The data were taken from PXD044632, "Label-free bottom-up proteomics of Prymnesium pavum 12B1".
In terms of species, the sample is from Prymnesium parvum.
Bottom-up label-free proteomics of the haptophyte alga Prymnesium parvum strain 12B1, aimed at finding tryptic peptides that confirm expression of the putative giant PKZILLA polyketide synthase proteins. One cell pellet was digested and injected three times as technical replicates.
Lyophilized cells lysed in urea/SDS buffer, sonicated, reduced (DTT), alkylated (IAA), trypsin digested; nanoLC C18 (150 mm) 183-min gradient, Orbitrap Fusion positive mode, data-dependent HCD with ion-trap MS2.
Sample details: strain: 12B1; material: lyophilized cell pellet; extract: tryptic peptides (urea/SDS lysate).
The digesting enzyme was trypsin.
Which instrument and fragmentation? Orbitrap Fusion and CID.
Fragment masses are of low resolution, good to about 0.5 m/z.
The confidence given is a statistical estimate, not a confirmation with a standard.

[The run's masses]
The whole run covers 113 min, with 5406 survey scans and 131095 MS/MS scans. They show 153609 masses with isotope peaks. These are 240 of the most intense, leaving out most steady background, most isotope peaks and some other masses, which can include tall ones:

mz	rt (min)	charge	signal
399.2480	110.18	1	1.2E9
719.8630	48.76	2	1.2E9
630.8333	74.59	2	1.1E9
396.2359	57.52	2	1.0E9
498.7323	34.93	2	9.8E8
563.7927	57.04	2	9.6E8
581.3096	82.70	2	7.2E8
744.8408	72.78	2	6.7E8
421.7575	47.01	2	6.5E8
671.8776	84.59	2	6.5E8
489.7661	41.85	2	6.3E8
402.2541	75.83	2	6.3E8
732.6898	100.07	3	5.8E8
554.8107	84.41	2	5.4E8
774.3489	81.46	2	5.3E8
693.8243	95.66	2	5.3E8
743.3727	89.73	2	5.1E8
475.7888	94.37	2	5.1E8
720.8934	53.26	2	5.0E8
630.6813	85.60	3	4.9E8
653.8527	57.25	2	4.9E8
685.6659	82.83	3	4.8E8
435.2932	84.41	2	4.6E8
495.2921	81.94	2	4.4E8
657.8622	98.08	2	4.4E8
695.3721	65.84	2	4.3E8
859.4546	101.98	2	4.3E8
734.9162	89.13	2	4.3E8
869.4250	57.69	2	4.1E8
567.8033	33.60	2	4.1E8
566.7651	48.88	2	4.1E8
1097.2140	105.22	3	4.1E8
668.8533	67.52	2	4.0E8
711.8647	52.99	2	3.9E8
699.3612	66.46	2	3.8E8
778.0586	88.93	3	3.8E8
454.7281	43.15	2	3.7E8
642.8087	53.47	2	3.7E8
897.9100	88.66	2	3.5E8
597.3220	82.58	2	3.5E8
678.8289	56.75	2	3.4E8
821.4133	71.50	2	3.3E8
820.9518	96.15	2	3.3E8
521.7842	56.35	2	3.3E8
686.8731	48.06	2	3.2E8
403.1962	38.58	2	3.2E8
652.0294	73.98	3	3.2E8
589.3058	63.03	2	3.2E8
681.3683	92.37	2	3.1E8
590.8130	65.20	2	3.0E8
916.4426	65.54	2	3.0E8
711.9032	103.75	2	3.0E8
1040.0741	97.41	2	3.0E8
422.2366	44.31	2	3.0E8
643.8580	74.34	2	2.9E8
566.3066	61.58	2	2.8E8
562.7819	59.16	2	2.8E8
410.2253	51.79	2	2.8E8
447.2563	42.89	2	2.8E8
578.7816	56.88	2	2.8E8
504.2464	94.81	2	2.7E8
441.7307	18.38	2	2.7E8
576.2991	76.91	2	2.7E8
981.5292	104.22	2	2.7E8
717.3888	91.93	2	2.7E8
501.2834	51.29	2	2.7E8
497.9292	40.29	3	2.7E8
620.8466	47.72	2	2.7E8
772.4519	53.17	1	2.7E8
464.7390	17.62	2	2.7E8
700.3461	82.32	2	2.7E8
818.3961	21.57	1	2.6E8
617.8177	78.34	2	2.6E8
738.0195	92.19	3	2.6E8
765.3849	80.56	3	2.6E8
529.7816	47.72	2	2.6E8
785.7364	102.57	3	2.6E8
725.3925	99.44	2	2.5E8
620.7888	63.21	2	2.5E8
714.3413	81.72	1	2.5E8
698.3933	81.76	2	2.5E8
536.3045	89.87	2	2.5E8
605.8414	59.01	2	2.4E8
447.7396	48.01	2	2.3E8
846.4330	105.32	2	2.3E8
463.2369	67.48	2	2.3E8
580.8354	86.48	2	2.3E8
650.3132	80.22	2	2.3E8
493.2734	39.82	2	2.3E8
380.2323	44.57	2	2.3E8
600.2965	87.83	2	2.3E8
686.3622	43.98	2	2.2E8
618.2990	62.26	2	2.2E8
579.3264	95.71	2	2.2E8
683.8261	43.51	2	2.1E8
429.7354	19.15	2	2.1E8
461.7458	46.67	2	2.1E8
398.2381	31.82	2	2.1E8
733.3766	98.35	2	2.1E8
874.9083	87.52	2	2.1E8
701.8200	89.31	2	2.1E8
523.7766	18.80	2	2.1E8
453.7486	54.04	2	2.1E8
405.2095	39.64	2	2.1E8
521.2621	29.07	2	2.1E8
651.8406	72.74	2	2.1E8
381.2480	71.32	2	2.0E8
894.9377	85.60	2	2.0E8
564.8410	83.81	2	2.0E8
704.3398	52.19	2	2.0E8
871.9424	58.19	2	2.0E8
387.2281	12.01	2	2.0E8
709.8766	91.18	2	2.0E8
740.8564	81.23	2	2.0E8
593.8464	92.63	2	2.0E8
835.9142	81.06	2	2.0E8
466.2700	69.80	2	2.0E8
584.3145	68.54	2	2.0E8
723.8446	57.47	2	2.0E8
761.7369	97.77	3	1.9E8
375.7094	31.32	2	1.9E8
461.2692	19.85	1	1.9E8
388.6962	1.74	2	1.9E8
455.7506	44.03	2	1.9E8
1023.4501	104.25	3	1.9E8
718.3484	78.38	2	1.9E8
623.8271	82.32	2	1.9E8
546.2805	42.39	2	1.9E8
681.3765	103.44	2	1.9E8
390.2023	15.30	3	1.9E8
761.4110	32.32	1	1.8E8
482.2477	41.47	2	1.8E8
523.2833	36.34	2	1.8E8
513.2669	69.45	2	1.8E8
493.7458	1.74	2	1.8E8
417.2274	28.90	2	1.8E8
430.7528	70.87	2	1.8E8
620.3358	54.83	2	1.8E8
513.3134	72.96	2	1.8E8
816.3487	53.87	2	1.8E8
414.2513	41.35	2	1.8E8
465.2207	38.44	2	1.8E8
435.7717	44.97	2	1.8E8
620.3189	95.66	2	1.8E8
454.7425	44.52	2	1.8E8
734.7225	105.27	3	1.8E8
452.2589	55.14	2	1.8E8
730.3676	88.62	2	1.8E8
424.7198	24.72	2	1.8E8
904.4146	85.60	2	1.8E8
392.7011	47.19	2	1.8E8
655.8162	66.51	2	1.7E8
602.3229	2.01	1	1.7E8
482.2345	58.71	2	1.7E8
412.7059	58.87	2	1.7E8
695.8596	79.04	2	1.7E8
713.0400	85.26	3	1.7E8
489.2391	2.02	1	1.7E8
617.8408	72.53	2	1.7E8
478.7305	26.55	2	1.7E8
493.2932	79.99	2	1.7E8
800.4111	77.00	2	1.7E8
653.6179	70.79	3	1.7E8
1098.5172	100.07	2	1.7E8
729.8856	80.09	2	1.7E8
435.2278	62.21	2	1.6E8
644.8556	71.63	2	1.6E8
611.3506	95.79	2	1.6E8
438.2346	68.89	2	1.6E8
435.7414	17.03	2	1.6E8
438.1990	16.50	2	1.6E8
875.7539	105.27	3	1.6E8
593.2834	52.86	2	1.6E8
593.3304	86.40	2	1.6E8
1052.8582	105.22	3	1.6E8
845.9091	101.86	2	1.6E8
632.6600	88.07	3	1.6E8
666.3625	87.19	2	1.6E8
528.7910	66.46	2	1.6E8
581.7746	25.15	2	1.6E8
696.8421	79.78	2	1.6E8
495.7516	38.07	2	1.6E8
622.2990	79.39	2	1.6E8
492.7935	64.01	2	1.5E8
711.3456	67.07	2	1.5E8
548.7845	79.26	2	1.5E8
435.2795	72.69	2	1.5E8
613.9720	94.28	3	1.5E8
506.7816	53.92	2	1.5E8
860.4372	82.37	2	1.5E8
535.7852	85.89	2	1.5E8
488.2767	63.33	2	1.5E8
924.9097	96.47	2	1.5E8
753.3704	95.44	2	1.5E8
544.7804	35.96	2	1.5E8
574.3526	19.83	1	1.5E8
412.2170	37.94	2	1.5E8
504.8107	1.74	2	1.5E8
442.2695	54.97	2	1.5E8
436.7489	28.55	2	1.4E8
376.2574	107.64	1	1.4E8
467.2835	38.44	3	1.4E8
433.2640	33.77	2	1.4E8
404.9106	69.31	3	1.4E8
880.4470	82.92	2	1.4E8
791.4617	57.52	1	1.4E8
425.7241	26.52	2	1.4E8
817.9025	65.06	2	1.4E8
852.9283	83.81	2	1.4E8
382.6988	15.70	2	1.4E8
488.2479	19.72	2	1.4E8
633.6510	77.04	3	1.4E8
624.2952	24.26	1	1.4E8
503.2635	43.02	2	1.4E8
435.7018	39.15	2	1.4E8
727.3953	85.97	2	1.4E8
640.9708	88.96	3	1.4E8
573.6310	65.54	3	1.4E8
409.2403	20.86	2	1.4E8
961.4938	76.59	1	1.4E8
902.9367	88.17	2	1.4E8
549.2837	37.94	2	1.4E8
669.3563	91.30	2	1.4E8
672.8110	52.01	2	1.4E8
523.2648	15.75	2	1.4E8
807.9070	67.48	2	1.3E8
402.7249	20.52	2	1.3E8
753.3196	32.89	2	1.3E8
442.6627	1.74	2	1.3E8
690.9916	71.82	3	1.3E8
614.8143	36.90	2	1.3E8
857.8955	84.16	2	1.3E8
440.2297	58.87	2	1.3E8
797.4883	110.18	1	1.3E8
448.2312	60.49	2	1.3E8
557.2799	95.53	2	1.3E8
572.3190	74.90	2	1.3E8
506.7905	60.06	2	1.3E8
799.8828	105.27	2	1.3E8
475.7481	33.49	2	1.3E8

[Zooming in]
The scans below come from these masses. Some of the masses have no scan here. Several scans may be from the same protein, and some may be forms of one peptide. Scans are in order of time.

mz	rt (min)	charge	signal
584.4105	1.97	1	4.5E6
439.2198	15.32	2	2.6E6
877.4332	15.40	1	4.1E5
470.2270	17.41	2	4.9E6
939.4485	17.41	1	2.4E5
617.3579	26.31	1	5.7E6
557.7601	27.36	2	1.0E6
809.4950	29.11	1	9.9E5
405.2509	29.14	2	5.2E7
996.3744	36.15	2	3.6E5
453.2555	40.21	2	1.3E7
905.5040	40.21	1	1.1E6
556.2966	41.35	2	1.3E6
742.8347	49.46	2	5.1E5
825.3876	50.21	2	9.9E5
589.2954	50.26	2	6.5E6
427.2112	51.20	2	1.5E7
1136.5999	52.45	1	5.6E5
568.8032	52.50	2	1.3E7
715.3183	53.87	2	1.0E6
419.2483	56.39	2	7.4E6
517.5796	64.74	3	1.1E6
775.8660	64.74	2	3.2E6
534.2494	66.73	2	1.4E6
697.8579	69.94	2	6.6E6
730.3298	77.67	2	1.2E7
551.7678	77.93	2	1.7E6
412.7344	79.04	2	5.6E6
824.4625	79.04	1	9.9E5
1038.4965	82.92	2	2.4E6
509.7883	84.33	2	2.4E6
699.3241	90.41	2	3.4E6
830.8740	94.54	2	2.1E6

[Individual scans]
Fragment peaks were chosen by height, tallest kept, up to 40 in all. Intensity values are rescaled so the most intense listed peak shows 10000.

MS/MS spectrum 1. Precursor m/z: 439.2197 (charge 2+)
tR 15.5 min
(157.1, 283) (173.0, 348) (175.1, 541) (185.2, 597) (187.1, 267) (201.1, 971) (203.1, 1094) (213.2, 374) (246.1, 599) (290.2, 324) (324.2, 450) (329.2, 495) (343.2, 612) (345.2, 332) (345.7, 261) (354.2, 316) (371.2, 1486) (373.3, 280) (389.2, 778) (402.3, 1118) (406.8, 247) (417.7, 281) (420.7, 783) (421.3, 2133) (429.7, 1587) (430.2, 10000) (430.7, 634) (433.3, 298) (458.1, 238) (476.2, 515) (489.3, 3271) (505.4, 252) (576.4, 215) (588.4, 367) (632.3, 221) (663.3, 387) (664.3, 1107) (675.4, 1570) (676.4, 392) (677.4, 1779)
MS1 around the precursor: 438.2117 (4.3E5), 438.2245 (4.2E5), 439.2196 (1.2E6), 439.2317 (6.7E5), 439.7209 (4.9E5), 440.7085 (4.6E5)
Ion assignments:
* 246.1 = y2+ +AR
* 345.2 = y3+ +V
* 402.3 = y4+ +G
* 489.3 = y5+ +S
* 588.4 = y6+ +V
* 675.4 = y7+ +S
* 203.1 = b2+ +SD
* 290.2 = b3+ +S
* 389.2 = b4+ +V
* 476.2 = b5+ +S
* 632.3 = b7+ +GV
* 157.1 = y1-H2O+
* 185.2 = b2-H2O+
* 371.2 = b4-H2O+
* 458.1 = b5-H2O+
* 430.2 = prec-H2O++
* 676.4 = y7+ M+1
Proposed peptides:
  SDSVSGVAR - 99%

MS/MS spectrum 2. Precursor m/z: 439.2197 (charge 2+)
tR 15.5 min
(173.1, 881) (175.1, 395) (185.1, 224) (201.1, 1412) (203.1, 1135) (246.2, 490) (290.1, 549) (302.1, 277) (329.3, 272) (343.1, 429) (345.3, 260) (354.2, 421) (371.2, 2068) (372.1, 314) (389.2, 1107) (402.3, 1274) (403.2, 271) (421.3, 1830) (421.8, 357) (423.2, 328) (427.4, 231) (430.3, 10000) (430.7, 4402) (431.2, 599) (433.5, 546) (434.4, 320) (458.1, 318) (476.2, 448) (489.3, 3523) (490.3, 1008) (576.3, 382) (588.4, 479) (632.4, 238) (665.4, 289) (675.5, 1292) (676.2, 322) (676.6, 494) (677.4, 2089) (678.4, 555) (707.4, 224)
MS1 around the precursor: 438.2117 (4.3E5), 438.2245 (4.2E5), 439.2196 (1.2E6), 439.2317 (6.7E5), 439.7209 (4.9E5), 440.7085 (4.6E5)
Same precursor as scan 1 and at about the same time. The peaks in common include scan 1's b5+, b7+, y2+, y3+, y4+, y5+, y6+ and y7+.
Ion assignments:
* 246.2 = y2+ +AR
* 345.3 = y3+ +V
* 402.3 = y4+ +G
* 489.3 = y5+ +S
* 588.4 = y6+ +V
* 675.5 = y7+ +S
* 203.1 = b2+ +SD
* 290.1 = b3+ +S
* 389.2 = b4+ +V
* 476.2 = b5+ +S
* 632.4 = b7+ +GV
* 185.1 = b2-H2O+
* 371.2 = b4-H2O+
* 458.1 = b5-H2O+
* 430.3 = prec-H2O++
* 372.1 = b4-H2O+ M+1
* 403.2 = y4+ M+1
* 490.3 = y5+ M+1
Proposed peptides:
  SDSVSGVAR - 99%

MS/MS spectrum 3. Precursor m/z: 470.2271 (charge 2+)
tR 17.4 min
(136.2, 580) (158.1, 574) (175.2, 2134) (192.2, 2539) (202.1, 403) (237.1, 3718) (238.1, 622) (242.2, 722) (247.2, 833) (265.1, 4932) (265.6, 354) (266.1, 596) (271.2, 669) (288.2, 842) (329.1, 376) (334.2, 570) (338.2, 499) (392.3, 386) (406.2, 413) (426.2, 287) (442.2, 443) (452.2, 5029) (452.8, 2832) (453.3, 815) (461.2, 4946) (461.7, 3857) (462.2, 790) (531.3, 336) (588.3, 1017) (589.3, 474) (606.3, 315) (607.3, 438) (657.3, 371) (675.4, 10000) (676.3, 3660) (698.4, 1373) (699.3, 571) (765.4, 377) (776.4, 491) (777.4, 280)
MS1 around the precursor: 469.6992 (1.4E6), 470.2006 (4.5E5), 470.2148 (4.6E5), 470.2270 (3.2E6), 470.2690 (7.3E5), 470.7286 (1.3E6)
Ion assignments:
* 175.2 = y1+ +R
* 288.2 = y2+ +I
* 531.3 = y4+ +NE
* 588.3 = y5+ +G
* 675.4 = y6+ +S
* 338.2 = y6++
* 776.4 = y7+ +T
* 265.1 = b2+ +YT
* 765.4 = b7+
* 158.1 = y1-NH3+
* 271.2 = y2-NH3+
* 657.3 = y6-H2O+
* 247.2 = b2-H2O+
* 334.2 = b3-H2O+
* 237.1 = a2+
* 461.2 = prec-H2O++
* 589.3 = y5+ M+1
* 676.3 = y6+ M+1
* 777.4 = y7+ M+1
Proposed peptides:
  YTSGNEIR - 99%

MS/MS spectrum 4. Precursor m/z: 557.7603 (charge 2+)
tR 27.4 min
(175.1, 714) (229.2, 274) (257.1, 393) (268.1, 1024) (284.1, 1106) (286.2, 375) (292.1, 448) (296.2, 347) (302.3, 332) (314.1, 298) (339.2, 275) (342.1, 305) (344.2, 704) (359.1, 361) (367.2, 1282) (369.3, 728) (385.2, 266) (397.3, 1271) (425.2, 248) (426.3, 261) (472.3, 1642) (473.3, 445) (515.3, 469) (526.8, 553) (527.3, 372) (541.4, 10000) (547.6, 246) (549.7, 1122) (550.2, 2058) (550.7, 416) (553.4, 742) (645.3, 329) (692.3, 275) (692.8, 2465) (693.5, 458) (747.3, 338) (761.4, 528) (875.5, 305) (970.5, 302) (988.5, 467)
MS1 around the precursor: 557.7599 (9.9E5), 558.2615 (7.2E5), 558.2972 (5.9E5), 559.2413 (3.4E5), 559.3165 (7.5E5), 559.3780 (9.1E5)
Ion assignments: none
Proposed peptides: no reliable match

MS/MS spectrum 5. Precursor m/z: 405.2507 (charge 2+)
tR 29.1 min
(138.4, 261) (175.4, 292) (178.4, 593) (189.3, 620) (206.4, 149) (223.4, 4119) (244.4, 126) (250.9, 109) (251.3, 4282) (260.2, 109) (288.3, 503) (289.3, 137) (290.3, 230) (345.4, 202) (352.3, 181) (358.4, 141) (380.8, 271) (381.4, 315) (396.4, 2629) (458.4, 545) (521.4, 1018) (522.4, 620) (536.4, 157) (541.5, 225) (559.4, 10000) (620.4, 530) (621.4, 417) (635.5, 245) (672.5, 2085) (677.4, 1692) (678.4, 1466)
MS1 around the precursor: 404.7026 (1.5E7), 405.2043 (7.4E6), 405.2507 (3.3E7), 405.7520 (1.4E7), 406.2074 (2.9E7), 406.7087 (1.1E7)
Ion assignments:
* 345.4 = y3+ +AVR
* 458.4 = y4+ +L
* 559.4 = y5+ +T
* 672.5 = y6+ +I
* 251.3 = b2+ +HI
* 352.3 = b3+ +T
* 536.4 = b5+ +LA
* 635.5 = b6+ +V
* 541.5 = y5-H2O+
* 223.4 = a2+
* 396.4 = prec-H2O++
Proposed peptides:
  HITLAVR - 99%

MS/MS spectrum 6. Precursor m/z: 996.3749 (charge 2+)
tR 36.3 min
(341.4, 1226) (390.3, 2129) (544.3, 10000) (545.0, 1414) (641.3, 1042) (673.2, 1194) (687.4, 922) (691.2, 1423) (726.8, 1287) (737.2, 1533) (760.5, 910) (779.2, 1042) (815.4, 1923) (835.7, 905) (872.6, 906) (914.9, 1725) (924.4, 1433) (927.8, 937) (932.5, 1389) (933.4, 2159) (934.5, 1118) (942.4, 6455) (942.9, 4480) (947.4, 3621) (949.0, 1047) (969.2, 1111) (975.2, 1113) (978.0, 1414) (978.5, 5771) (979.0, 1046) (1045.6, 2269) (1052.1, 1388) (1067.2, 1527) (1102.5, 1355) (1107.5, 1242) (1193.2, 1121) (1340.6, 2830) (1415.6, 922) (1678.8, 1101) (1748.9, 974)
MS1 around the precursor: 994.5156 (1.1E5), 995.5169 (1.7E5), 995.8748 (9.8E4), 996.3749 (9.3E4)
Ion assignments: none
Proposed peptides: no peptide assigned

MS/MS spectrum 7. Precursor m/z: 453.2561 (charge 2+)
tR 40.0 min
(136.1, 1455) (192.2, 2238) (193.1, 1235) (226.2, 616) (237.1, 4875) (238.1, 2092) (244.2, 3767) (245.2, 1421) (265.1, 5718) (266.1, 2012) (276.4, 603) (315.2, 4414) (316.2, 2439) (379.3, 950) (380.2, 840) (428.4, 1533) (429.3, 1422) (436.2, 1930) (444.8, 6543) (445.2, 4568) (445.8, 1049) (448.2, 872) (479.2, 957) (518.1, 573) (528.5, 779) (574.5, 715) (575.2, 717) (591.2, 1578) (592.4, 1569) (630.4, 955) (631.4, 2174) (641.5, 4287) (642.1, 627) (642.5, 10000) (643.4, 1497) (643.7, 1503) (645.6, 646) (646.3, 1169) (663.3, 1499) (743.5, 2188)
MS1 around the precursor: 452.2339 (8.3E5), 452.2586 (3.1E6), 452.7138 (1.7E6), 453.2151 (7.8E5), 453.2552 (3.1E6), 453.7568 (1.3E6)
Ion assignments:
* 244.2 = y2+ +PK
* 315.2 = y3+ +A
* 428.4 = y4+ +L
* 641.5 = y6+ +NV
* 265.1 = b2+ +YT
* 379.3 = b3+ +N
* 591.2 = b5+ +VL
* 226.2 = y2-H2O+
* 237.1 = a2+
* 445.2 = prec-NH3++
Proposed peptides:
  YTNVLAPK - 99%

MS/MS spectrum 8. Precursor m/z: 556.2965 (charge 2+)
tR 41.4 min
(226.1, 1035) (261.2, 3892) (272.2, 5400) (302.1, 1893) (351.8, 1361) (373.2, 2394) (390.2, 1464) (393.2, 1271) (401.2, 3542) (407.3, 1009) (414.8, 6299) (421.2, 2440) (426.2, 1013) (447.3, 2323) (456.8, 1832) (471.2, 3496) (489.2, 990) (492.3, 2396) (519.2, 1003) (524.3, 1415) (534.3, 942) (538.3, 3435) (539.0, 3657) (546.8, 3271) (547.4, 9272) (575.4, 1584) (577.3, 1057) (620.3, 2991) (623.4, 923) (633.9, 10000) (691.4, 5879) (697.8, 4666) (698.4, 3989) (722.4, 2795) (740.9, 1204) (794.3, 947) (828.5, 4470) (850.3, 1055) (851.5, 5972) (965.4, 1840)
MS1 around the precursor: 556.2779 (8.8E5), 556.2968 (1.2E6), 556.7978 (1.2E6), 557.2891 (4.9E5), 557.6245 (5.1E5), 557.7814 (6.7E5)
Ion assignments:
* 261.2 = y2+ +NK
* 390.2 = y3+ +E
* 489.2 = y4+ +V
* 620.3 = y5+ +M
* 691.4 = y6+ +A
* 828.5 = y7+ +H
* 414.8 = y7++
* 421.2 = b4+
* 492.3 = b5+ +A
* 623.4 = b6+ +M
* 722.4 = b7+ +V
* 851.5 = b8+ +E
* 965.4 = b9+ +N
* 373.2 = y3-NH3+
* 393.2 = a4+
* 471.2 = y8++ or y4-H2O+
* 547.4 = prec-H2O++
Proposed peptides:
  GLIHAMVENK - 99%

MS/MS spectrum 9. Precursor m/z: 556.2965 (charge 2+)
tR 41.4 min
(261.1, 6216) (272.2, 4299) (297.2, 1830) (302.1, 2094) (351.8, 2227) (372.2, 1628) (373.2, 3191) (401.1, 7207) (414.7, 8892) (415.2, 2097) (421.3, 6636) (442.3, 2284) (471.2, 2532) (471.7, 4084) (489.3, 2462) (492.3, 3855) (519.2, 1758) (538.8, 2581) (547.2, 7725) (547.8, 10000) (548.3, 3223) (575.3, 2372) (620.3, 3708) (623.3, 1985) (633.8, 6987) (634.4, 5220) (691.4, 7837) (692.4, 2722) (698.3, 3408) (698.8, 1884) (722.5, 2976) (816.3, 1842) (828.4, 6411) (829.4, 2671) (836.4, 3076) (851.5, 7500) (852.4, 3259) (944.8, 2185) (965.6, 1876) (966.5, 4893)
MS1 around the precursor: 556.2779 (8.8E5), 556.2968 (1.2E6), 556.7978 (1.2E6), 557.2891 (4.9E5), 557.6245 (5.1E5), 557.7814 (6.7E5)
Same precursor as scan 8 and at about the same time. The peaks in common include scan 8's b8+, b9+, y2+, y4+, y5+, y6+, y7+ and y7++.
Ion assignments:
* 261.1 = y2+ +NK
* 489.3 = y4+ +VE
* 620.3 = y5+ +M
* 691.4 = y6+ +A
* 828.4 = y7+ +H
* 414.7 = y7++
* 471.7 = y8++ +I
* 421.3 = b4+
* 492.3 = b5+ +A
* 623.3 = b6+ +M
* 722.5 = b7+ +V
* 851.5 = b8+ +E
* 965.6 = b9+ +N
* 372.2 = y3-H2O+
* 547.2 = prec-H2O++
* 692.4 = y6+ M+1
* 829.4 = y7+ M+1
* 852.4 = b8+ M+1
Proposed peptides:
  GLIHAMVENK - 99%

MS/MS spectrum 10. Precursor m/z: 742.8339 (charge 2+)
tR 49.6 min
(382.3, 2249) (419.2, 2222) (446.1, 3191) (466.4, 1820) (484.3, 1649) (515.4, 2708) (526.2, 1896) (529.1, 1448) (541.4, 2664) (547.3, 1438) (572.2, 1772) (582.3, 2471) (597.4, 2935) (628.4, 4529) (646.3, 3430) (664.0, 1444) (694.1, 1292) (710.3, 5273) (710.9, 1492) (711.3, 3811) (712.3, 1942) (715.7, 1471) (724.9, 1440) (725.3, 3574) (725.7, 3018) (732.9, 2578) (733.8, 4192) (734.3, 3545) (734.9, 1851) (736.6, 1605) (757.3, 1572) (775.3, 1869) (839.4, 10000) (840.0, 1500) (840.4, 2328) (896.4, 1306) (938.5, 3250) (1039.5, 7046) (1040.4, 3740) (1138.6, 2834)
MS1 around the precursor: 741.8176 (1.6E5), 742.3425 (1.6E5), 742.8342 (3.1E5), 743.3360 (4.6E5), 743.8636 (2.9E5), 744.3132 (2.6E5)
Ion assignments:
* 419.2 = y3+ +DER
* 582.3 = y4+ +Y
* 710.3 = y5+ +Q
* 839.4 = y6+ +E
* 938.5 = y7+ +V
* 1039.5 = y8+ +T
* 1138.6 = y9+ +V
* 446.1 = b5+
* 547.3 = b6+ +T
* 646.3 = b7+ +V
* 775.3 = b8+ +E
* 757.3 = b8-H2O+
* 733.8 = prec-H2O++
* 1040.4 = y8+ M+1
Proposed peptides:
  GAAM(ox)VTVEQYDER - 99%

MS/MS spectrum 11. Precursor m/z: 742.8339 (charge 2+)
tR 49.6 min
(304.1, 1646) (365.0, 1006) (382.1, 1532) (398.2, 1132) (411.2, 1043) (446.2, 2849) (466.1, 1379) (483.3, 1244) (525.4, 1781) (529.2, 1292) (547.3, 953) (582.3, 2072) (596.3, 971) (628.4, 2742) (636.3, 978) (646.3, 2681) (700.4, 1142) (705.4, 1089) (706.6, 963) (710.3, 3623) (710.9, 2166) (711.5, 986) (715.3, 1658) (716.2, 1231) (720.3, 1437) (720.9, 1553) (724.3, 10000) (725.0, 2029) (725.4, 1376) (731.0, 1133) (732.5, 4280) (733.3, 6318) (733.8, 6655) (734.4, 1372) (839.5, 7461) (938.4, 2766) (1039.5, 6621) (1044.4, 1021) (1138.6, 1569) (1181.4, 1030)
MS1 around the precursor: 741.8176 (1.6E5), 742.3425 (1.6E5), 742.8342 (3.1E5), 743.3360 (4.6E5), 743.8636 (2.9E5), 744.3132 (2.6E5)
The same precursor as scan 10 and at about the same time. The peaks in common include scan 10's b6+, b7+, y4+, y5+, y6+, y7+, y8+ and y9+.
Ion assignments:
* 304.1 = y2+ +ER
* 582.3 = y4+ +YD
* 710.3 = y5+ +Q
* 839.5 = y6+ +E
* 938.4 = y7+ +V
* 1039.5 = y8+ +T
* 1138.6 = y9+ +V
* 446.2 = b5+
* 547.3 = b6+ +T
* 646.3 = b7+ +V
* 1181.4 = b11+
* 705.4 = y12-H2O++
* 529.2 = b6-H2O+
* 628.4 = b7-H2O+
* 733.8 = prec-H2O++
Proposed peptides:
  GAAM(ox)VTVEQYDER - 99%

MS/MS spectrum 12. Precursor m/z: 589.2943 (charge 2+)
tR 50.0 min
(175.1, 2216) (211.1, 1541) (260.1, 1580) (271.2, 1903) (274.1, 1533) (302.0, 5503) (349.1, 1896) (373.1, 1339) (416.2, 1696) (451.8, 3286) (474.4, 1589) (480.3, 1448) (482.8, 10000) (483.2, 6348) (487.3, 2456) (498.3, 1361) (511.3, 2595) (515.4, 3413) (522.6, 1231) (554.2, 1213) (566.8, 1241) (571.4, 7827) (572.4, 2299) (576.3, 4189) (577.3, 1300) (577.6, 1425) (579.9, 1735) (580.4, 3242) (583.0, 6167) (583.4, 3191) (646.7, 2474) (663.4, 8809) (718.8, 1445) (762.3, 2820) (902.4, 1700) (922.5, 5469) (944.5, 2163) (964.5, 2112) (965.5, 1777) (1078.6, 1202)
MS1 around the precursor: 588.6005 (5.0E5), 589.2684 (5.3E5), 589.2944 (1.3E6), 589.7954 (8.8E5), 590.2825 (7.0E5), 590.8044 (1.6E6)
Ion assignments:
* 349.1 = y3+ +DSK
* 576.3 = y6+ +GGL
* 663.4 = y7+ +S
* 762.3 = y8+ +V
* 922.5 = y9+ +C(cam)
* 511.3 = y10++ +V
* 1078.6 = y11+ +G
* 416.2 = b4+
* 515.4 = b5+ +V
* 944.5 = b10+
* 498.3 = b5-NH3+
* 487.3 = a5+
* 580.4 = prec-H2O++
* 577.3 = y6+ M+1
Proposed peptides:
  VGVC(cam)VSGGLDSK - 99%

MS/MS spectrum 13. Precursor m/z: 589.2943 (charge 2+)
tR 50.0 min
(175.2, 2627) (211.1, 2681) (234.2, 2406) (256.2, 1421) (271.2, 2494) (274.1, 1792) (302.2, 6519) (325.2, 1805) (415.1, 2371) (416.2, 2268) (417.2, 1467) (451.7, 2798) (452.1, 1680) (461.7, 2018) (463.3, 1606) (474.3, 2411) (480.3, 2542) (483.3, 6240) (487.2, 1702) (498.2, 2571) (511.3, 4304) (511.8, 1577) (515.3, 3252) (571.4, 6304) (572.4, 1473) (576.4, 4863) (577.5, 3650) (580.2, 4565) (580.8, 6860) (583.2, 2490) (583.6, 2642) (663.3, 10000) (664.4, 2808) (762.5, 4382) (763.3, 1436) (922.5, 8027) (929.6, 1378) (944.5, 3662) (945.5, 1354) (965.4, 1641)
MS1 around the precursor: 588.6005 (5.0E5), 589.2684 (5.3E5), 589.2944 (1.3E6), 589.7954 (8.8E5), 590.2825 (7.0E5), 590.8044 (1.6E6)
Same precursor as scan 12 and at about the same time. Recurring here: scan 12's b4+, b5+, b10+, y6+, y7+, y8+, y9+ and y10++.
Ion assignments:
* 234.2 = y2+ +SK
* 576.4 = y6+
* 663.3 = y7+ +S
* 762.5 = y8+ +V
* 922.5 = y9+ +C(cam)
* 461.7 = y9++
* 511.3 = y10++ +V
* 256.2 = b3+ +VGV
* 416.2 = b4+ +C(cam)
* 515.3 = b5+ +V
* 944.5 = b10+
* 498.2 = b5-NH3+
* 487.2 = a5+
* 580.8 = prec-H2O++
* 664.4 = y7+ M+1
* 763.3 = y8+ M+1
* 945.5 = b10+ M+1
Proposed peptides:
  VGVC(cam)VSGGLDSK - 99%

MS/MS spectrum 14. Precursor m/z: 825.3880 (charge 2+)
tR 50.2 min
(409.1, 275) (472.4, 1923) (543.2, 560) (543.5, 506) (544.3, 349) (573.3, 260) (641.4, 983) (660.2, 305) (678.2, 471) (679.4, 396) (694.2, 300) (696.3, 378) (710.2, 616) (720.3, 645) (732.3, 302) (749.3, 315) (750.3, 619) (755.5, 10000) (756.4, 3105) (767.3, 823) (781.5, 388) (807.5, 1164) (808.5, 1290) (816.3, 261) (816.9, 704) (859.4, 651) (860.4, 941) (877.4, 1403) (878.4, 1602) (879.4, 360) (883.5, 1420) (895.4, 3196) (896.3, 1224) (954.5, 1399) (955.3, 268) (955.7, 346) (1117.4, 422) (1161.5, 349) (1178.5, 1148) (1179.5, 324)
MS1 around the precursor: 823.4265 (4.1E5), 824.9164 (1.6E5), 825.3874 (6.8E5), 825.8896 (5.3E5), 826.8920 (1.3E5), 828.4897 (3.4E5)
Ion assignments:
* 472.4 = y4+
* 755.5 = y7+ +PDA
* 883.5 = y8+ +Q
* 954.5 = y9+ +A
* 696.3 = b6+
* 767.3 = b7+ +A
* 895.4 = b8+ +Q
* 1178.5 = b11+ +PDA
* 641.4 = y6-NH3+
* 678.2 = b6-H2O+
* 749.3 = b7-H2O+
* 750.3 = b7-NH3+
* 877.4 = b8-H2O+
* 878.4 = b8-NH3+
* 1161.5 = b11-NH3+
* 756.4 = y7+ M+1
* 879.4 = b8-NH3+ M+1
* 896.3 = b8+ M+1
* 955.3 = y9+ M+1
* 1179.5 = b11+ M+1
Proposed peptides:
  TTSENYAQPDAPLSR - 90%

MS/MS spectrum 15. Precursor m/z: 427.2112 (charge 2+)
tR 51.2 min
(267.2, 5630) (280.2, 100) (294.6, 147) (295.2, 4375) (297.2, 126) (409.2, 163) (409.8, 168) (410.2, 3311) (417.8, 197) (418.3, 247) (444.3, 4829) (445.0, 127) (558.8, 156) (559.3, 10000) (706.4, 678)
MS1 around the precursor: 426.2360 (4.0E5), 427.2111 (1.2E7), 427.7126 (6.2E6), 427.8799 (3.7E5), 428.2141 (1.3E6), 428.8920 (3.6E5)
Ion assignments:
* 444.3 = y4+
* 559.3 = y5+ +D
* 706.4 = y6+ +F
* 295.2 = b2+ +FF
* 410.2 = b3+ +D
* 267.2 = a2+
* 418.3 = prec-H2O++
Proposed peptides:
  FFDPATR - 98%

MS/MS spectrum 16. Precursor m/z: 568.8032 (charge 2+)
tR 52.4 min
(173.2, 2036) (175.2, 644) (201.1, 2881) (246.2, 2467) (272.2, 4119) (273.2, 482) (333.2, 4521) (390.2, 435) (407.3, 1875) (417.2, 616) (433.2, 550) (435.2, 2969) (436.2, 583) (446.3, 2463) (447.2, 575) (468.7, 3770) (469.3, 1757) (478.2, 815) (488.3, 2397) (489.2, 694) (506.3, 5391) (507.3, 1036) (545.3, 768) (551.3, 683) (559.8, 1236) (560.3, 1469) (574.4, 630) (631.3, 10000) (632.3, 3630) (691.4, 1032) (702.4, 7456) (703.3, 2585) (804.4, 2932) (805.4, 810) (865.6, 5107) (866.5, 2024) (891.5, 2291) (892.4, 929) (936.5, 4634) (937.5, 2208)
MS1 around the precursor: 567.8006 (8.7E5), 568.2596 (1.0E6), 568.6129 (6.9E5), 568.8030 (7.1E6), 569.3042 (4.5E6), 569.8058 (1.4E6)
Ion assignments:
* 175.2 = y1+ +R
* 246.2 = y2+ +A
* 333.2 = y3+ +S
* 446.3 = y4+ +I
* 574.4 = y5+ +Q
* 631.3 = y6+ +G
* 702.4 = y7+ +A
* 865.6 = y8+ +Y
* 433.2 = y8++
* 936.5 = y9+ +A
* 468.7 = y9++
* 201.1 = b2+ +SL
* 272.2 = b3+ +A
* 435.2 = b4+ +Y
* 506.3 = b5+ +A
* 691.4 = b7+ +GQ
* 804.4 = b8+ +I
* 891.5 = b9+ +S
* 417.2 = b4-H2O+
* 488.3 = b5-H2O+
* 545.3 = b6-H2O+
* 173.2 = a2+
* 407.3 = a4+
* 559.8 = prec-H2O++
* 436.2 = b4+ M+1
* 447.2 = y4+ M+1
* 489.2 = b5-H2O+ M+1
* 507.3 = b5+ M+1
* 632.3 = y6+ M+1
* 703.3 = y7+ M+1
* 805.4 = b8+ M+1
* 866.5 = y8+ M+1
* 892.4 = b9+ M+1
* 937.5 = y9+ M+1
Proposed peptides:
  SLAYAGQISAR - 99%

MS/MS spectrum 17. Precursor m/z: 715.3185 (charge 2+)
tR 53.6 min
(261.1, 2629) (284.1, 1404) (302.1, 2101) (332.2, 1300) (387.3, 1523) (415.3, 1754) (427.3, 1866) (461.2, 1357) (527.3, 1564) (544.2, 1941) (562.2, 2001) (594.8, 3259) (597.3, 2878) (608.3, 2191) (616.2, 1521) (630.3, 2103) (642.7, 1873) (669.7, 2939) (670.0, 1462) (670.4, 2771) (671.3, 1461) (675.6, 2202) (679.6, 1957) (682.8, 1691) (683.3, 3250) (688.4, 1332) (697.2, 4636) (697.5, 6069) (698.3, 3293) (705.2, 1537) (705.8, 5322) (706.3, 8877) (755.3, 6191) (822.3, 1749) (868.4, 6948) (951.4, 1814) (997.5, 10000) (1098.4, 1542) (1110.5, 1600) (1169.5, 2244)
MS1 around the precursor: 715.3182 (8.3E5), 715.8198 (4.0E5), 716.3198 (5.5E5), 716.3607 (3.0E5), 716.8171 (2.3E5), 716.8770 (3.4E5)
Ion assignments:
* 261.1 = y2+ +NK
* 332.2 = y3+ +A
* 461.2 = y4+ +E
* 608.3 = y5+ +M(ox)
* 755.3 = y6+ +M(ox)
* 868.4 = y7+ +L
* 997.5 = y8+ +E
* 1110.5 = y9+ +I
* 562.2 = b5+
* 822.3 = b7+ +LM(ox)
* 1098.4 = b9+ +M(ox)E
* 1169.5 = b10+ +A
* 597.3 = y10-H2O++
* 302.1 = b3-H2O+
* 415.3 = b4-H2O+
* 951.4 = b8-H2O+
* 706.3 = prec-H2O++
Proposed peptides:
  MSTIELM(ox)M(ox)EANK - 99%

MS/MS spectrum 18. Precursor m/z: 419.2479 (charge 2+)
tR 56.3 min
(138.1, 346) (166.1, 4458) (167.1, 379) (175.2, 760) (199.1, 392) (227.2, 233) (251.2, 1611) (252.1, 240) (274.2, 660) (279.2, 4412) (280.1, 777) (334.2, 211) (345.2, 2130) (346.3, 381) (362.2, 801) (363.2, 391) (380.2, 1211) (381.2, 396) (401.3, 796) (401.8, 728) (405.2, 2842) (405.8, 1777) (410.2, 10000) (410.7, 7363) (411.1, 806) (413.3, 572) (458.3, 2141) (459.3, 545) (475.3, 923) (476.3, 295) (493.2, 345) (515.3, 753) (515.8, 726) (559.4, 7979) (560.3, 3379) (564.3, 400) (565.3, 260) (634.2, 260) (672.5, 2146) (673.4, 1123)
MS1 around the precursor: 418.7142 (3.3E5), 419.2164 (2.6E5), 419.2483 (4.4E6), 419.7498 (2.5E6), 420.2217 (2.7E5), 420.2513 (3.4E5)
Compared with scan 5, the neutral mass is about 27.99 Da heavier. The peaks in common include that scan's y3+, y4+, y5+ and y6+. Shifted by that mass: scan 5's b2+ to 279.2, b3+ to 380.2, b5+ to 564.3.
Ion assignments:
* 175.2 = y1+ +R
* 274.2 = y2+ +V
* 345.2 = y3+ +A
* 458.3 = y4+ +L
* 559.4 = y5+ +T
* 672.5 = y6+ +I
* 166.1 = b1+ +(fo)-H
* 279.2 = b2+ +I
* 380.2 = b3+ +T
* 493.2 = b4+ +L
* 564.3 = b5+ +A
* 362.2 = b3-H2O+
* 475.3 = b4-H2O+
* 138.1 = a1+
* 251.2 = a2+
* 410.2 = prec-H2O++
* 381.2 = b3+ M+1
* 459.3 = y4+ M+1
* 476.3 = b4-H2O+ M+1
* 560.3 = y5+ M+1
* 673.4 = y6+ M+1
Proposed peptides:
  (fo)-HITLAVR - 90%

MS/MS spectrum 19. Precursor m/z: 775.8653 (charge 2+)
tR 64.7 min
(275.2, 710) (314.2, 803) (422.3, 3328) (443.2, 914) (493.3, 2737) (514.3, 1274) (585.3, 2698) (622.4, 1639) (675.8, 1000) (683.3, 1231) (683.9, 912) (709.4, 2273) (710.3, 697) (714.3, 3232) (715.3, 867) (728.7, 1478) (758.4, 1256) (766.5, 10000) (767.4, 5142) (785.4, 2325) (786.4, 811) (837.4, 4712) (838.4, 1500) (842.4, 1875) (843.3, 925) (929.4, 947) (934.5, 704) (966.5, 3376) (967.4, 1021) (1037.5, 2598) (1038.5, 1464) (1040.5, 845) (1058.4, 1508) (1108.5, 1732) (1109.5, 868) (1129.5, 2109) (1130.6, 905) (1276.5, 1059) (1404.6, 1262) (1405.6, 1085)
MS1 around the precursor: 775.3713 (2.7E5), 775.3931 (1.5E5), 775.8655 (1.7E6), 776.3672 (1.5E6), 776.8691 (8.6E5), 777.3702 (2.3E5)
Ion assignments:
* 275.2 = y2+ +QK
* 422.3 = y3+ +F
* 493.3 = y4+ +A
* 622.4 = y5+ +E
* 709.4 = y6+ +S
* 766.5 = y7+ +G
* 837.4 = y8+ +A
* 966.5 = y9+ +E
* 1037.5 = y10+ +A
* 1108.5 = y11+ +A
* 675.8 = y13++ +LE
* 314.2 = b3+ +AEL
* 443.2 = b4+ +E
* 514.3 = b5+ +A
* 585.3 = b6+ +A
* 714.3 = b7+ +E
* 785.4 = b8+ +A
* 842.4 = b9+ +G
* 929.4 = b10+ +S
* 1058.4 = b11+ +E
* 1129.5 = b12+ +A
* 1276.5 = b13+ +F
* 1404.6 = b14+ +Q
* 1040.5 = b11-H2O+
* 710.3 = y6+ M+1
* 715.3 = b7+ M+1
* 786.4 = b8+ M+1
* 838.4 = y8+ M+1
* 843.3 = b9+ M+1
* 967.4 = y9+ M+1
* 1038.5 = y10+ M+1
* 1109.5 = y11+ M+1
* 1130.6 = b12+ M+1
* 1405.6 = b14+ M+1
Proposed peptides:
  AELEAAEAGSEAFQK - 99%

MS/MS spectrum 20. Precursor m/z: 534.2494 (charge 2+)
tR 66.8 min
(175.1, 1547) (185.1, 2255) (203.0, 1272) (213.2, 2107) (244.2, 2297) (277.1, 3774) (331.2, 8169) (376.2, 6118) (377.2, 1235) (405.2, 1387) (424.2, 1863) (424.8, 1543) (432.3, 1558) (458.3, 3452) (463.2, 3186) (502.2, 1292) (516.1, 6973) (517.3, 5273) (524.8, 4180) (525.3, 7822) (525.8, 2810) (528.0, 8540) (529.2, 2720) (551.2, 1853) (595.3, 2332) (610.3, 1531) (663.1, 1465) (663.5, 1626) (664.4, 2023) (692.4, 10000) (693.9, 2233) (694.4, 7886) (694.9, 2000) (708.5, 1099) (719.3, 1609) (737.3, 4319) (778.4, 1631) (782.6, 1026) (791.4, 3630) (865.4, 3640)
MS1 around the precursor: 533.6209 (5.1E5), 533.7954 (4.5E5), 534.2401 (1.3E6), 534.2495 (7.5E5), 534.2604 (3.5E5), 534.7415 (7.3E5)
Ion assignments:
* 175.1 = y1+ +R
* 458.3 = y3+ +PW
* 692.4 = y5+ +YA
* 791.4 = y6+ +V
* 277.1 = b2+ +M(ox)E
* 376.2 = b3+ +V
* 610.3 = b5+ +YA
* 525.3 = prec-H2O++
* 377.2 = b3+ M+1
Proposed peptides:
  M(ox)EVYAPWR - 99%

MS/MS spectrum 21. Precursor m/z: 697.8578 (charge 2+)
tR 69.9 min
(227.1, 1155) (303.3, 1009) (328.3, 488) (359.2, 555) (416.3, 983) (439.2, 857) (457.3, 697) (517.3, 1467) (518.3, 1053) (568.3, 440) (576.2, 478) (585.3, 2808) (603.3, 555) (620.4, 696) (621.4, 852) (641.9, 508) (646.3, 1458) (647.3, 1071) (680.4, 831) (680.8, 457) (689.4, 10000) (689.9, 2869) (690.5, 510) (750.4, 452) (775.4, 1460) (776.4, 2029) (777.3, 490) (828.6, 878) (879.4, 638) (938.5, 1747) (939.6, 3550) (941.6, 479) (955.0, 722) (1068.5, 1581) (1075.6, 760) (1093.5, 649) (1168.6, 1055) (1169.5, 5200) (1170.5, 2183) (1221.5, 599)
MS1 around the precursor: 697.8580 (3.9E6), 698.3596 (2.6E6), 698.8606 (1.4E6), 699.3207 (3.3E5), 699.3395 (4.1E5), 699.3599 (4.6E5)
Ion assignments:
* 303.3 = y2+ +QR
* 416.3 = y3+ +L
* 517.3 = y4+ +T
* 646.3 = y5+ +E
* 775.4 = y6+ +E
* 938.5 = y7+ +Y
* 1168.6 = y9+ +TE
* 227.1 = b2+ +IL
* 328.3 = b3+ +T
* 457.3 = b4+ +E
* 620.4 = b5+ +Y
* 439.2 = b4-H2O+
* 603.3 = b5-NH3+
* 1075.6 = b9-NH3+
Proposed peptides:
  ILTEYEETLQR - 99%

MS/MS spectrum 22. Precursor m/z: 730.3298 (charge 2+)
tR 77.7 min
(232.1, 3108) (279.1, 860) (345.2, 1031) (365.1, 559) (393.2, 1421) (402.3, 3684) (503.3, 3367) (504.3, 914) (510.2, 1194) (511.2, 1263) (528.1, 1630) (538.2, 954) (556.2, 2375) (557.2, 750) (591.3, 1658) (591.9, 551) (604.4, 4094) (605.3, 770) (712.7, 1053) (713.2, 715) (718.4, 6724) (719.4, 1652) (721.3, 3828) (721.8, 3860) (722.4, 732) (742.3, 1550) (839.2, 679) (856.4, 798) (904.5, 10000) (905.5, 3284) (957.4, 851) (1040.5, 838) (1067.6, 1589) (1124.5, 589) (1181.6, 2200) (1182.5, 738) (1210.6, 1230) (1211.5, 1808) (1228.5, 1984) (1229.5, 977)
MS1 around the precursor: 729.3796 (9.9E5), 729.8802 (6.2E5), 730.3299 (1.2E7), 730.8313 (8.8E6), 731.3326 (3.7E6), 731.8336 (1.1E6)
Ion assignments:
* 232.1 = y2+ +GR
* 345.2 = y3+ +I
* 402.3 = y4+ +G
* 503.3 = y5+ +T
* 604.4 = y6+ +T
* 718.4 = y7+ +N
* 904.5 = y8+ +W
* 1067.6 = y9+ +Y
* 1124.5 = y10+ +G
* 1181.6 = y11+ +G
* 591.3 = y11++
* 279.1 = b2+ +YD
* 393.2 = b4+ +GG
* 556.2 = b5+ +Y
* 742.3 = b6+ +W
* 856.4 = b7+ +N
* 957.4 = b8+ +T
* 1228.5 = b11+ +TGI
* 538.2 = b5-H2O+
* 839.2 = b7-NH3+
* 1040.5 = b9-H2O+
* 1210.6 = b11-H2O+
* 1211.5 = b11-NH3+
* 365.1 = a4+
* 528.1 = a5+
* 721.8 = prec-H2O++
* 504.3 = y5+ M+1
* 557.2 = b5+ M+1
* 605.3 = y6+ M+1
* 719.4 = y7+ M+1
* 905.5 = y8+ M+1
* 1182.5 = y11+ M+1
* 1229.5 = b11+ M+1
Proposed peptides:
  YDGGYWNTTGIGR - 99%

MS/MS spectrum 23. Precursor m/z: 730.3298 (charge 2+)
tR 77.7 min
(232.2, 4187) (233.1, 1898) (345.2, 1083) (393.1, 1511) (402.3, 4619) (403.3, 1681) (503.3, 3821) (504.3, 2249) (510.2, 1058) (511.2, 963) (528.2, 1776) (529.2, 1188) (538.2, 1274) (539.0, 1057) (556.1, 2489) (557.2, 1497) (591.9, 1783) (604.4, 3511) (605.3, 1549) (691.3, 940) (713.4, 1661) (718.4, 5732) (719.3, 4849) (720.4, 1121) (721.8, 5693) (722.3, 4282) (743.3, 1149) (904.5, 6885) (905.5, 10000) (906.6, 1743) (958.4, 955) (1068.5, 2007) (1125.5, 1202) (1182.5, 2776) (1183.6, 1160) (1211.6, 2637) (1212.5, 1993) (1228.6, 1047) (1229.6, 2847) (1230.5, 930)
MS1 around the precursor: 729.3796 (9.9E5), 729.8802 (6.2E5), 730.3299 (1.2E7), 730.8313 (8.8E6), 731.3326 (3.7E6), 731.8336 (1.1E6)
Same precursor as scan 22 and at about the same time. Shared peaks include that scan's b11+, y2+, y3+, y4+, y5+, y6+, y7+ and y8+.
Ion assignments:
* 232.2 = y2+ +GR
* 345.2 = y3+ +I
* 402.3 = y4+ +G
* 503.3 = y5+ +T
* 604.4 = y6+ +T
* 718.4 = y7+ +N
* 904.5 = y8+ +W
* 393.1 = b4+
* 556.1 = b5+ +Y
* 1228.6 = b11+
* 538.2 = b5-H2O+
* 1211.6 = b11-NH3+
* 528.2 = a5+
* 721.8 = prec-H2O++
* 403.3 = y4+ M+1
* 605.3 = y6+ M+1
* 1212.5 = b11-NH3+ M+1
Proposed peptides:
  YDGGYWNTTGIGR - 99%

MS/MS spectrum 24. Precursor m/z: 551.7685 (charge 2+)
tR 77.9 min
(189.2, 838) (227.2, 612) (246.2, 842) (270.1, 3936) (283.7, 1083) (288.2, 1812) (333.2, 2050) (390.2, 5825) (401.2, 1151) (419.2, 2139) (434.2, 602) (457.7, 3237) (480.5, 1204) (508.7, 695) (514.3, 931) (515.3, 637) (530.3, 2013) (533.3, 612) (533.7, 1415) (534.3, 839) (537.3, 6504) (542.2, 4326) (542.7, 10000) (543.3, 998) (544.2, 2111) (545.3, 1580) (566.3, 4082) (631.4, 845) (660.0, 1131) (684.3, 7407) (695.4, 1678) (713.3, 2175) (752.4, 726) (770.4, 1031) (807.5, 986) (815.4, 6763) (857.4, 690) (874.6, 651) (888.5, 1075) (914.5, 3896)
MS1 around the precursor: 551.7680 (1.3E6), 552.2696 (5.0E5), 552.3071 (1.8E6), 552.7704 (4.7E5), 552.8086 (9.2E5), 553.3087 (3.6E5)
Ion assignments:
* 246.2 = y2+ +AR
* 333.2 = y3+ +S
* 390.2 = y4+ +G
* 537.3 = y5+ +F
* 684.3 = y6+ +F
* 815.4 = y7+ +M
* 914.5 = y8+ +V
* 457.7 = y8++
* 189.2 = b2+ +ST
* 288.2 = b3+ +V
* 419.2 = b4+ +M
* 566.3 = b5+ +F
* 713.3 = b6+ +F
* 770.4 = b7+ +G
* 857.4 = b8+ +S
* 270.1 = b3-H2O+
* 401.2 = b4-H2O+
* 695.4 = b6-H2O+
* 752.4 = b7-H2O+
* 542.7 = prec-H2O++
Proposed peptides:
  STVMFFGSAR - 99%

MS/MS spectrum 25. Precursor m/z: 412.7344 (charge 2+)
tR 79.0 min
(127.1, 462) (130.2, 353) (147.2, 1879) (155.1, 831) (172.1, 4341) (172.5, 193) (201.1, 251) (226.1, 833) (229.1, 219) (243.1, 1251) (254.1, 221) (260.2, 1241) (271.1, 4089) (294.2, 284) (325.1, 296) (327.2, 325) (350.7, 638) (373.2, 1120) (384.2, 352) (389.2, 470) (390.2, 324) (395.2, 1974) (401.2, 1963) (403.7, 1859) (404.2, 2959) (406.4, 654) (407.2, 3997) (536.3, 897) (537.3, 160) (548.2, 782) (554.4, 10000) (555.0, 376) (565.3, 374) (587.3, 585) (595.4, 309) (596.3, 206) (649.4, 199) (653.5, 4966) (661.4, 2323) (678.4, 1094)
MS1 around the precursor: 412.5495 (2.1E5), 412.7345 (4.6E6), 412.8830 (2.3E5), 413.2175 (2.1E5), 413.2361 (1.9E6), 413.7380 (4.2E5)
Ion assignments:
* 147.2 = y1+ +K
* 260.2 = y2+ +L
* 407.2 = y3+ +F
* 554.4 = y4+ +F
* 653.5 = y5+ +V
* 327.2 = y5++
* 384.2 = y6++ +N
* 172.1 = b2+ +GN
* 271.1 = b3+ +V
* 565.3 = b5+ +FF
* 678.4 = b6+ +L
* 130.2 = y1-NH3+
* 389.2 = y3-H2O+
* 536.3 = y4-H2O+
* 155.1 = b2-NH3+
* 254.1 = b3-NH3+
* 401.2 = b4-NH3+
* 548.2 = b5-NH3+
* 661.4 = b6-NH3+
* 243.1 = a3+
* 403.7 = prec-H2O++
Proposed peptides:
  GNVFFLK - 99%

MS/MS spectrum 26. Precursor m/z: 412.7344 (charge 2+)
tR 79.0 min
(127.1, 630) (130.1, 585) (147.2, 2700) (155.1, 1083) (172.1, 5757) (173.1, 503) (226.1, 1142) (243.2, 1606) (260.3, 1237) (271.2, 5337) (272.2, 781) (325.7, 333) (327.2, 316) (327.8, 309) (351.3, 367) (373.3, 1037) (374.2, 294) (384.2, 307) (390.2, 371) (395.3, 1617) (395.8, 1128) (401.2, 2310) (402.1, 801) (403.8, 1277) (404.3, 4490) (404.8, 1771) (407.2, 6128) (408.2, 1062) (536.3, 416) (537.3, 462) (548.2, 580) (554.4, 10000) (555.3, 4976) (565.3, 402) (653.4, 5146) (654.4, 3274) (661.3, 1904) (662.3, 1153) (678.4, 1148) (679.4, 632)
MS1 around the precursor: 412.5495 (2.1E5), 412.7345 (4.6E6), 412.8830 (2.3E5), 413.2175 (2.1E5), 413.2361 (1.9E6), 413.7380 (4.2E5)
Same precursor as scan 25 and at about the same time. Recurring here: that scan's b6+, y1+, y2+, y3+, y4+, y5+, y5++ and y6++.
Ion assignments:
* 147.2 = y1+ +K
* 260.3 = y2+ +L
* 407.2 = y3+ +F
* 554.4 = y4+ +F
* 653.4 = y5+ +V
* 327.2 = y5++
* 384.2 = y6++ +N
* 172.1 = b2+ +GN
* 271.2 = b3+ +V
* 565.3 = b5+ +FF
* 678.4 = b6+ +L
* 130.1 = y1-NH3+
* 155.1 = b2-NH3+
* 401.2 = b4-NH3+
* 548.2 = b5-NH3+
* 661.3 = b6-NH3+
* 243.2 = a3+ or y2-NH3+
* 403.8 = prec-H2O++
* 402.1 = b4-NH3+ M+1
* 408.2 = y3+ M+1
* 679.4 = b6+ M+1
Proposed peptides:
  GNVFFLK - 99%

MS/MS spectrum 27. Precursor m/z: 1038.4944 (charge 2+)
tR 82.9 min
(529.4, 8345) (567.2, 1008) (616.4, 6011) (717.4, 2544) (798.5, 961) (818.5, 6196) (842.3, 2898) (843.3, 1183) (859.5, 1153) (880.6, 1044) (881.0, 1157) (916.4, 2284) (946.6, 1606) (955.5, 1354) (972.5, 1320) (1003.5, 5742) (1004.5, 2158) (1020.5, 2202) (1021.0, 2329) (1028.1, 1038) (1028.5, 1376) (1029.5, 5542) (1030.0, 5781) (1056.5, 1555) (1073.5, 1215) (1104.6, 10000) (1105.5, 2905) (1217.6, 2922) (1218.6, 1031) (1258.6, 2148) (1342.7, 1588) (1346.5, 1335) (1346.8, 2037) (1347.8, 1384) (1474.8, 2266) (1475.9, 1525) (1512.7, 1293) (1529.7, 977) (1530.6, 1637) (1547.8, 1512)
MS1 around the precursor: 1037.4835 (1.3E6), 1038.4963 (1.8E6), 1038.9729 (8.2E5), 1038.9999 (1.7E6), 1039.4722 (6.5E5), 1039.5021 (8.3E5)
Ion assignments:
* 529.4 = y5+
* 616.4 = y6+ +S
* 717.4 = y7+ +T
* 818.5 = y8+ +T
* 946.6 = y9+ +Q
* 1003.5 = y10+ +G
* 1104.6 = y11+ +T
* 1217.6 = y12+ +I
* 1346.8 = y13+ +E
* 1474.8 = y14+ +Q
* 859.5 = b7+
* 972.5 = b8+ +I
* 1073.5 = b9+ +T
* 1258.6 = b11+ +GQ
* 1547.8 = b14+ +TTS
* 842.3 = b7-NH3+
* 955.5 = b8-NH3+
* 1056.5 = b9-NH3+
* 1342.7 = b12-NH3+
* 1529.7 = b14-H2O+
* 1029.5 = prec-H2O++
* 843.3 = b7-NH3+ M+1
* 1004.5 = y10+ M+1
* 1105.5 = y11+ M+1
* 1218.6 = y12+ M+1
* 1347.8 = y13+ M+1
* 1475.9 = y14+ M+1
Proposed peptides:
  QEASWQEITGQTTSPSGIR - 99%

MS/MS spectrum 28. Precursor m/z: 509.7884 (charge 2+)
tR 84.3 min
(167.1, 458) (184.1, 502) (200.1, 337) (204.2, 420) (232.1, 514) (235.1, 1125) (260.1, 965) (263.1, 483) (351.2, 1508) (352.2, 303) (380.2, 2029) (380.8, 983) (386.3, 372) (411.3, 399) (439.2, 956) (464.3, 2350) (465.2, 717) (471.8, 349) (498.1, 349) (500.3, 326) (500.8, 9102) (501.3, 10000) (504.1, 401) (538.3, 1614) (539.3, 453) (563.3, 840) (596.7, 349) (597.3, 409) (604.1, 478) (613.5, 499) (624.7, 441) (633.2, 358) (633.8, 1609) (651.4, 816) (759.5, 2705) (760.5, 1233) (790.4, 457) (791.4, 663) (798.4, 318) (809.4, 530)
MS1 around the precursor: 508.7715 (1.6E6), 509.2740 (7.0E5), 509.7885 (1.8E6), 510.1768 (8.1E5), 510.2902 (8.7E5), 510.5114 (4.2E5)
Ion assignments:
* 204.2 = y2+ +GK
* 351.2 = y3+ +F
* 464.3 = y4+ +L
* 563.3 = y5+ +V
* 759.5 = y7+ +PV
* 380.2 = y7++
* 260.1 = b2+ +QM
* 439.2 = b4-NH3+
* 538.3 = b5-NH3+
* 651.4 = b6-NH3+
* 798.4 = b7-NH3+
* 232.1 = a2+
* 500.8 = prec-H2O++
* 352.2 = y3+ M+1
* 465.2 = y4+ M+1
* 539.3 = b5-NH3+ M+1
* 760.5 = y7+ M+1
Proposed peptides:
  QMPVVLFGK - 90%

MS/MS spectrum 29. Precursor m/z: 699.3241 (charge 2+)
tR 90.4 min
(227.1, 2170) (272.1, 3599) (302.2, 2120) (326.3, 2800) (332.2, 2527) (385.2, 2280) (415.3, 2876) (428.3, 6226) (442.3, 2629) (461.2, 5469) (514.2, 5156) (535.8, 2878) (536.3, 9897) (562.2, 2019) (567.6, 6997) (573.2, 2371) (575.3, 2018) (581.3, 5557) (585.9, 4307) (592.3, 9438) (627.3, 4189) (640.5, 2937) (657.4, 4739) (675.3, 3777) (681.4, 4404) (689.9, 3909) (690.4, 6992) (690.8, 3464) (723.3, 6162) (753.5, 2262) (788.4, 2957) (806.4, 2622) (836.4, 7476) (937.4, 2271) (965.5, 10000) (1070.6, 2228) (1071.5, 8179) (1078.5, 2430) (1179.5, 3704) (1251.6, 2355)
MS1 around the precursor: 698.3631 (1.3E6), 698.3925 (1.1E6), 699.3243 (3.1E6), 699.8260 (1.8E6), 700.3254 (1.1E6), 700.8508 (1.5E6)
Relative to scan 17, this peptide measures about 31.99 Da lighter. Recurring here: that scan's b5+, y3+ and y4+. Shifted by that mass: scan 17's y6+ to 723.3, y7+ to 836.4, y8+ to 965.5, y9+ to 1078.5.
Ion assignments:
* 332.2 = y3+ +ANK
* 461.2 = y4+ +E
* 592.3 = y5+ +M
* 723.3 = y6+ +M
* 836.4 = y7+ +L
* 965.5 = y8+ +E
* 1078.5 = y9+ +I
* 1179.5 = y10+ +T
* 562.2 = b5+
* 675.3 = b6+ +L
* 806.4 = b7+ +M
* 937.4 = b8+ +M
* 1251.6 = b11+ +EAN
* 575.3 = y5-NH3+
* 302.2 = b3-H2O+
* 415.3 = b4-H2O+
* 657.4 = b6-H2O+
* 788.4 = b7-H2O+
* 690.4 = prec-H2O++
Proposed peptides:
  MSTIELMMEANK - 99%

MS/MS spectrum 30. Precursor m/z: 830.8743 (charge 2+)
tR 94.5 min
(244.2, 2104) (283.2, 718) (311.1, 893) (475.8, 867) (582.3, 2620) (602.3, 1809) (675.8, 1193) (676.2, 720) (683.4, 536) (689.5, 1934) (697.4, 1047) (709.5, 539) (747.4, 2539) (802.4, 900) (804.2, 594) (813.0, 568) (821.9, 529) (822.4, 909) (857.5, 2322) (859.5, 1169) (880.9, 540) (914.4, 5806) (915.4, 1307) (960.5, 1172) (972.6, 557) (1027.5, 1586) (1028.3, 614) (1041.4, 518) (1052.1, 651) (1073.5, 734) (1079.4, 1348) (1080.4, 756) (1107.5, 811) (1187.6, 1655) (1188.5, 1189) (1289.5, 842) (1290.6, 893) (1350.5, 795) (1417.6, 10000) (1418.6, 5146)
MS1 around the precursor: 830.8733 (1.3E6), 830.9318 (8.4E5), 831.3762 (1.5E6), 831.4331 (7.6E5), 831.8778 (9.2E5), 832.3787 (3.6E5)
Ion assignments:
* 244.2 = y2+ +PK
* 582.3 = y5+ +PLQ
* 697.4 = y6+ +D
* 857.5 = y7+ +C(cam)
* 914.4 = y8+ +G
* 1027.5 = y9+ +L
* 1187.6 = y10+ +C(cam)
* 1350.5 = y11+ +Y
* 675.8 = y11++
* 311.1 = b2+ +YF
* 747.4 = b5+ +YC(cam)L
* 1079.4 = b8+ +GC(cam)D
* 1289.5 = b10+ +PL
* 1417.6 = b11+ +Q
* 283.2 = a2+
* 821.9 = prec-H2O++
* 915.4 = y8+ M+1
* 1028.3 = y9+ M+1
* 1080.4 = b8+ M+1
* 1188.5 = y10+ M+1
* 1418.6 = b11+ M+1
Proposed peptides:
  YFYC(cam)LGC(cam)DPLQPK - 99%

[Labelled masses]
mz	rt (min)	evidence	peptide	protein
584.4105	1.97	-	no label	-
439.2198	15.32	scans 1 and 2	SDSVSGVAR	Lysine decarboxylase (A0AB34JWA0)
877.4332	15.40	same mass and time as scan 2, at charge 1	SDSVSGVAR	Lysine decarboxylase (A0AB34JWA0)
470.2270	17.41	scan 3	YTSGNEIR	Folate receptor-like domain-containing protein (A0AB34JUC2)
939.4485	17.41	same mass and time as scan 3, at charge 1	YTSGNEIR	Folate receptor-like domain-containing protein (A0AB34JUC2)
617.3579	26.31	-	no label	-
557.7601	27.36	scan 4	no label	-
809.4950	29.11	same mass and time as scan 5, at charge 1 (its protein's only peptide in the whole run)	HITLAVR	Histone H2A (A0AB34K8S9) (rests on one peptide)
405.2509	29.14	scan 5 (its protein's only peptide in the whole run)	HITLAVR	Histone H2A (A0AB34K8S9) (rests on one peptide)
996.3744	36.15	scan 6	no label	-
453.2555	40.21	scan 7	YTNVLAPK	argininosuccinate synthase (A0AB34IC99)
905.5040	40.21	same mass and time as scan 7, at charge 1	YTNVLAPK	argininosuccinate synthase (A0AB34IC99)
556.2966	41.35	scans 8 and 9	GLIHAMVENK	argininosuccinate synthase (A0AB34IC99)
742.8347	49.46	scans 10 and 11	GAAM(ox)VTVEQYDER	Lysine decarboxylase (A0AB34JWA0)
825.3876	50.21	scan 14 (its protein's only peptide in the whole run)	TTSENYAQPDAPLSR	Zeta toxin domain-containing protein (A0AB34KCP7) (rests on one peptide)
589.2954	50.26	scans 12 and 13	VGVC(cam)VSGGLDSK	argininosuccinate synthase (A0AB34IC99)
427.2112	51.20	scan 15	FFDPATR	argininosuccinate synthase (A0AB34IC99)
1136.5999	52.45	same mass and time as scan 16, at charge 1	SLAYAGQISAR	argininosuccinate synthase (A0AB34IC99)
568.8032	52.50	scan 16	SLAYAGQISAR	argininosuccinate synthase (A0AB34IC99)
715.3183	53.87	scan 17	MSTIELM(ox)M(ox)EANK	argininosuccinate synthase (A0AB34IC99)
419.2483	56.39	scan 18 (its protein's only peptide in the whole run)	(fo)-HITLAVR	Histone H2A (A0AB34K8S9) (rests on one peptide)
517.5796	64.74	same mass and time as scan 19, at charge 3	AELEAAEAGSEAFQK	Lysine decarboxylase (A0AB34JWA0)
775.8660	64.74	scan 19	AELEAAEAGSEAFQK	Lysine decarboxylase (A0AB34JWA0)
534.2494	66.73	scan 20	M(ox)EVYAPWR	argininosuccinate synthase (A0AB34IC99)
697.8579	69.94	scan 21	ILTEYEETLQR	Lysine decarboxylase (A0AB34JWA0)
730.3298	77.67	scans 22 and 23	YDGGYWNTTGIGR	argininosuccinate synthase (A0AB34IC99)
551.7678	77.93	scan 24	STVMFFGSAR	Lysine decarboxylase (A0AB34JWA0)
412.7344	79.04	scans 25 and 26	GNVFFLK	argininosuccinate synthase (A0AB34IC99)
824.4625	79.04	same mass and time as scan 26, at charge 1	GNVFFLK	argininosuccinate synthase (A0AB34IC99)
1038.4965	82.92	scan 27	QEASWQEITGQTTSPSGIR	Folate receptor-like domain-containing protein (A0AB34JUC2)
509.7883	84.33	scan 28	QMPVVLFGK	Lysine decarboxylase (A0AB34JWA0)
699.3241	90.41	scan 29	MSTIELMMEANK	argininosuccinate synthase (A0AB34IC99)
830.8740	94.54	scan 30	YFYC(cam)LGC(cam)DPLQPK	Folate receptor-like domain-containing protein (A0AB34JUC2)

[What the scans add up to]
- Scans 1, 2, 10, 11, 19, 21, 24 and 28: 6 peptides of Lysine decarboxylase (AB1Y20_019862, A0AB34JWA0). These scans cover residues 46-56, 64-73, 89-103, 144-152, 221-233 and 314-322 of its 379 residues.
- Scans 3, 27 and 30: 3 peptides of Folate receptor-like domain-containing protein (AB1Y20_020687, A0AB34JUC2). These scans cover residues 88-108 and 157-175 of its 234 residues.
- Scans 7, 8, 9, 12, 13, 15, 16, 17, 20, 22, 23, 25, 26 and 29: 9 peptides of argininosuccinate synthase (AB1Y20_014531, A0AB34IC99). These scans cover residues 12-23, 88-100, 106-115, 136-151, 245-256, 326-332, 356-362 and 402-412 of its 419 residues.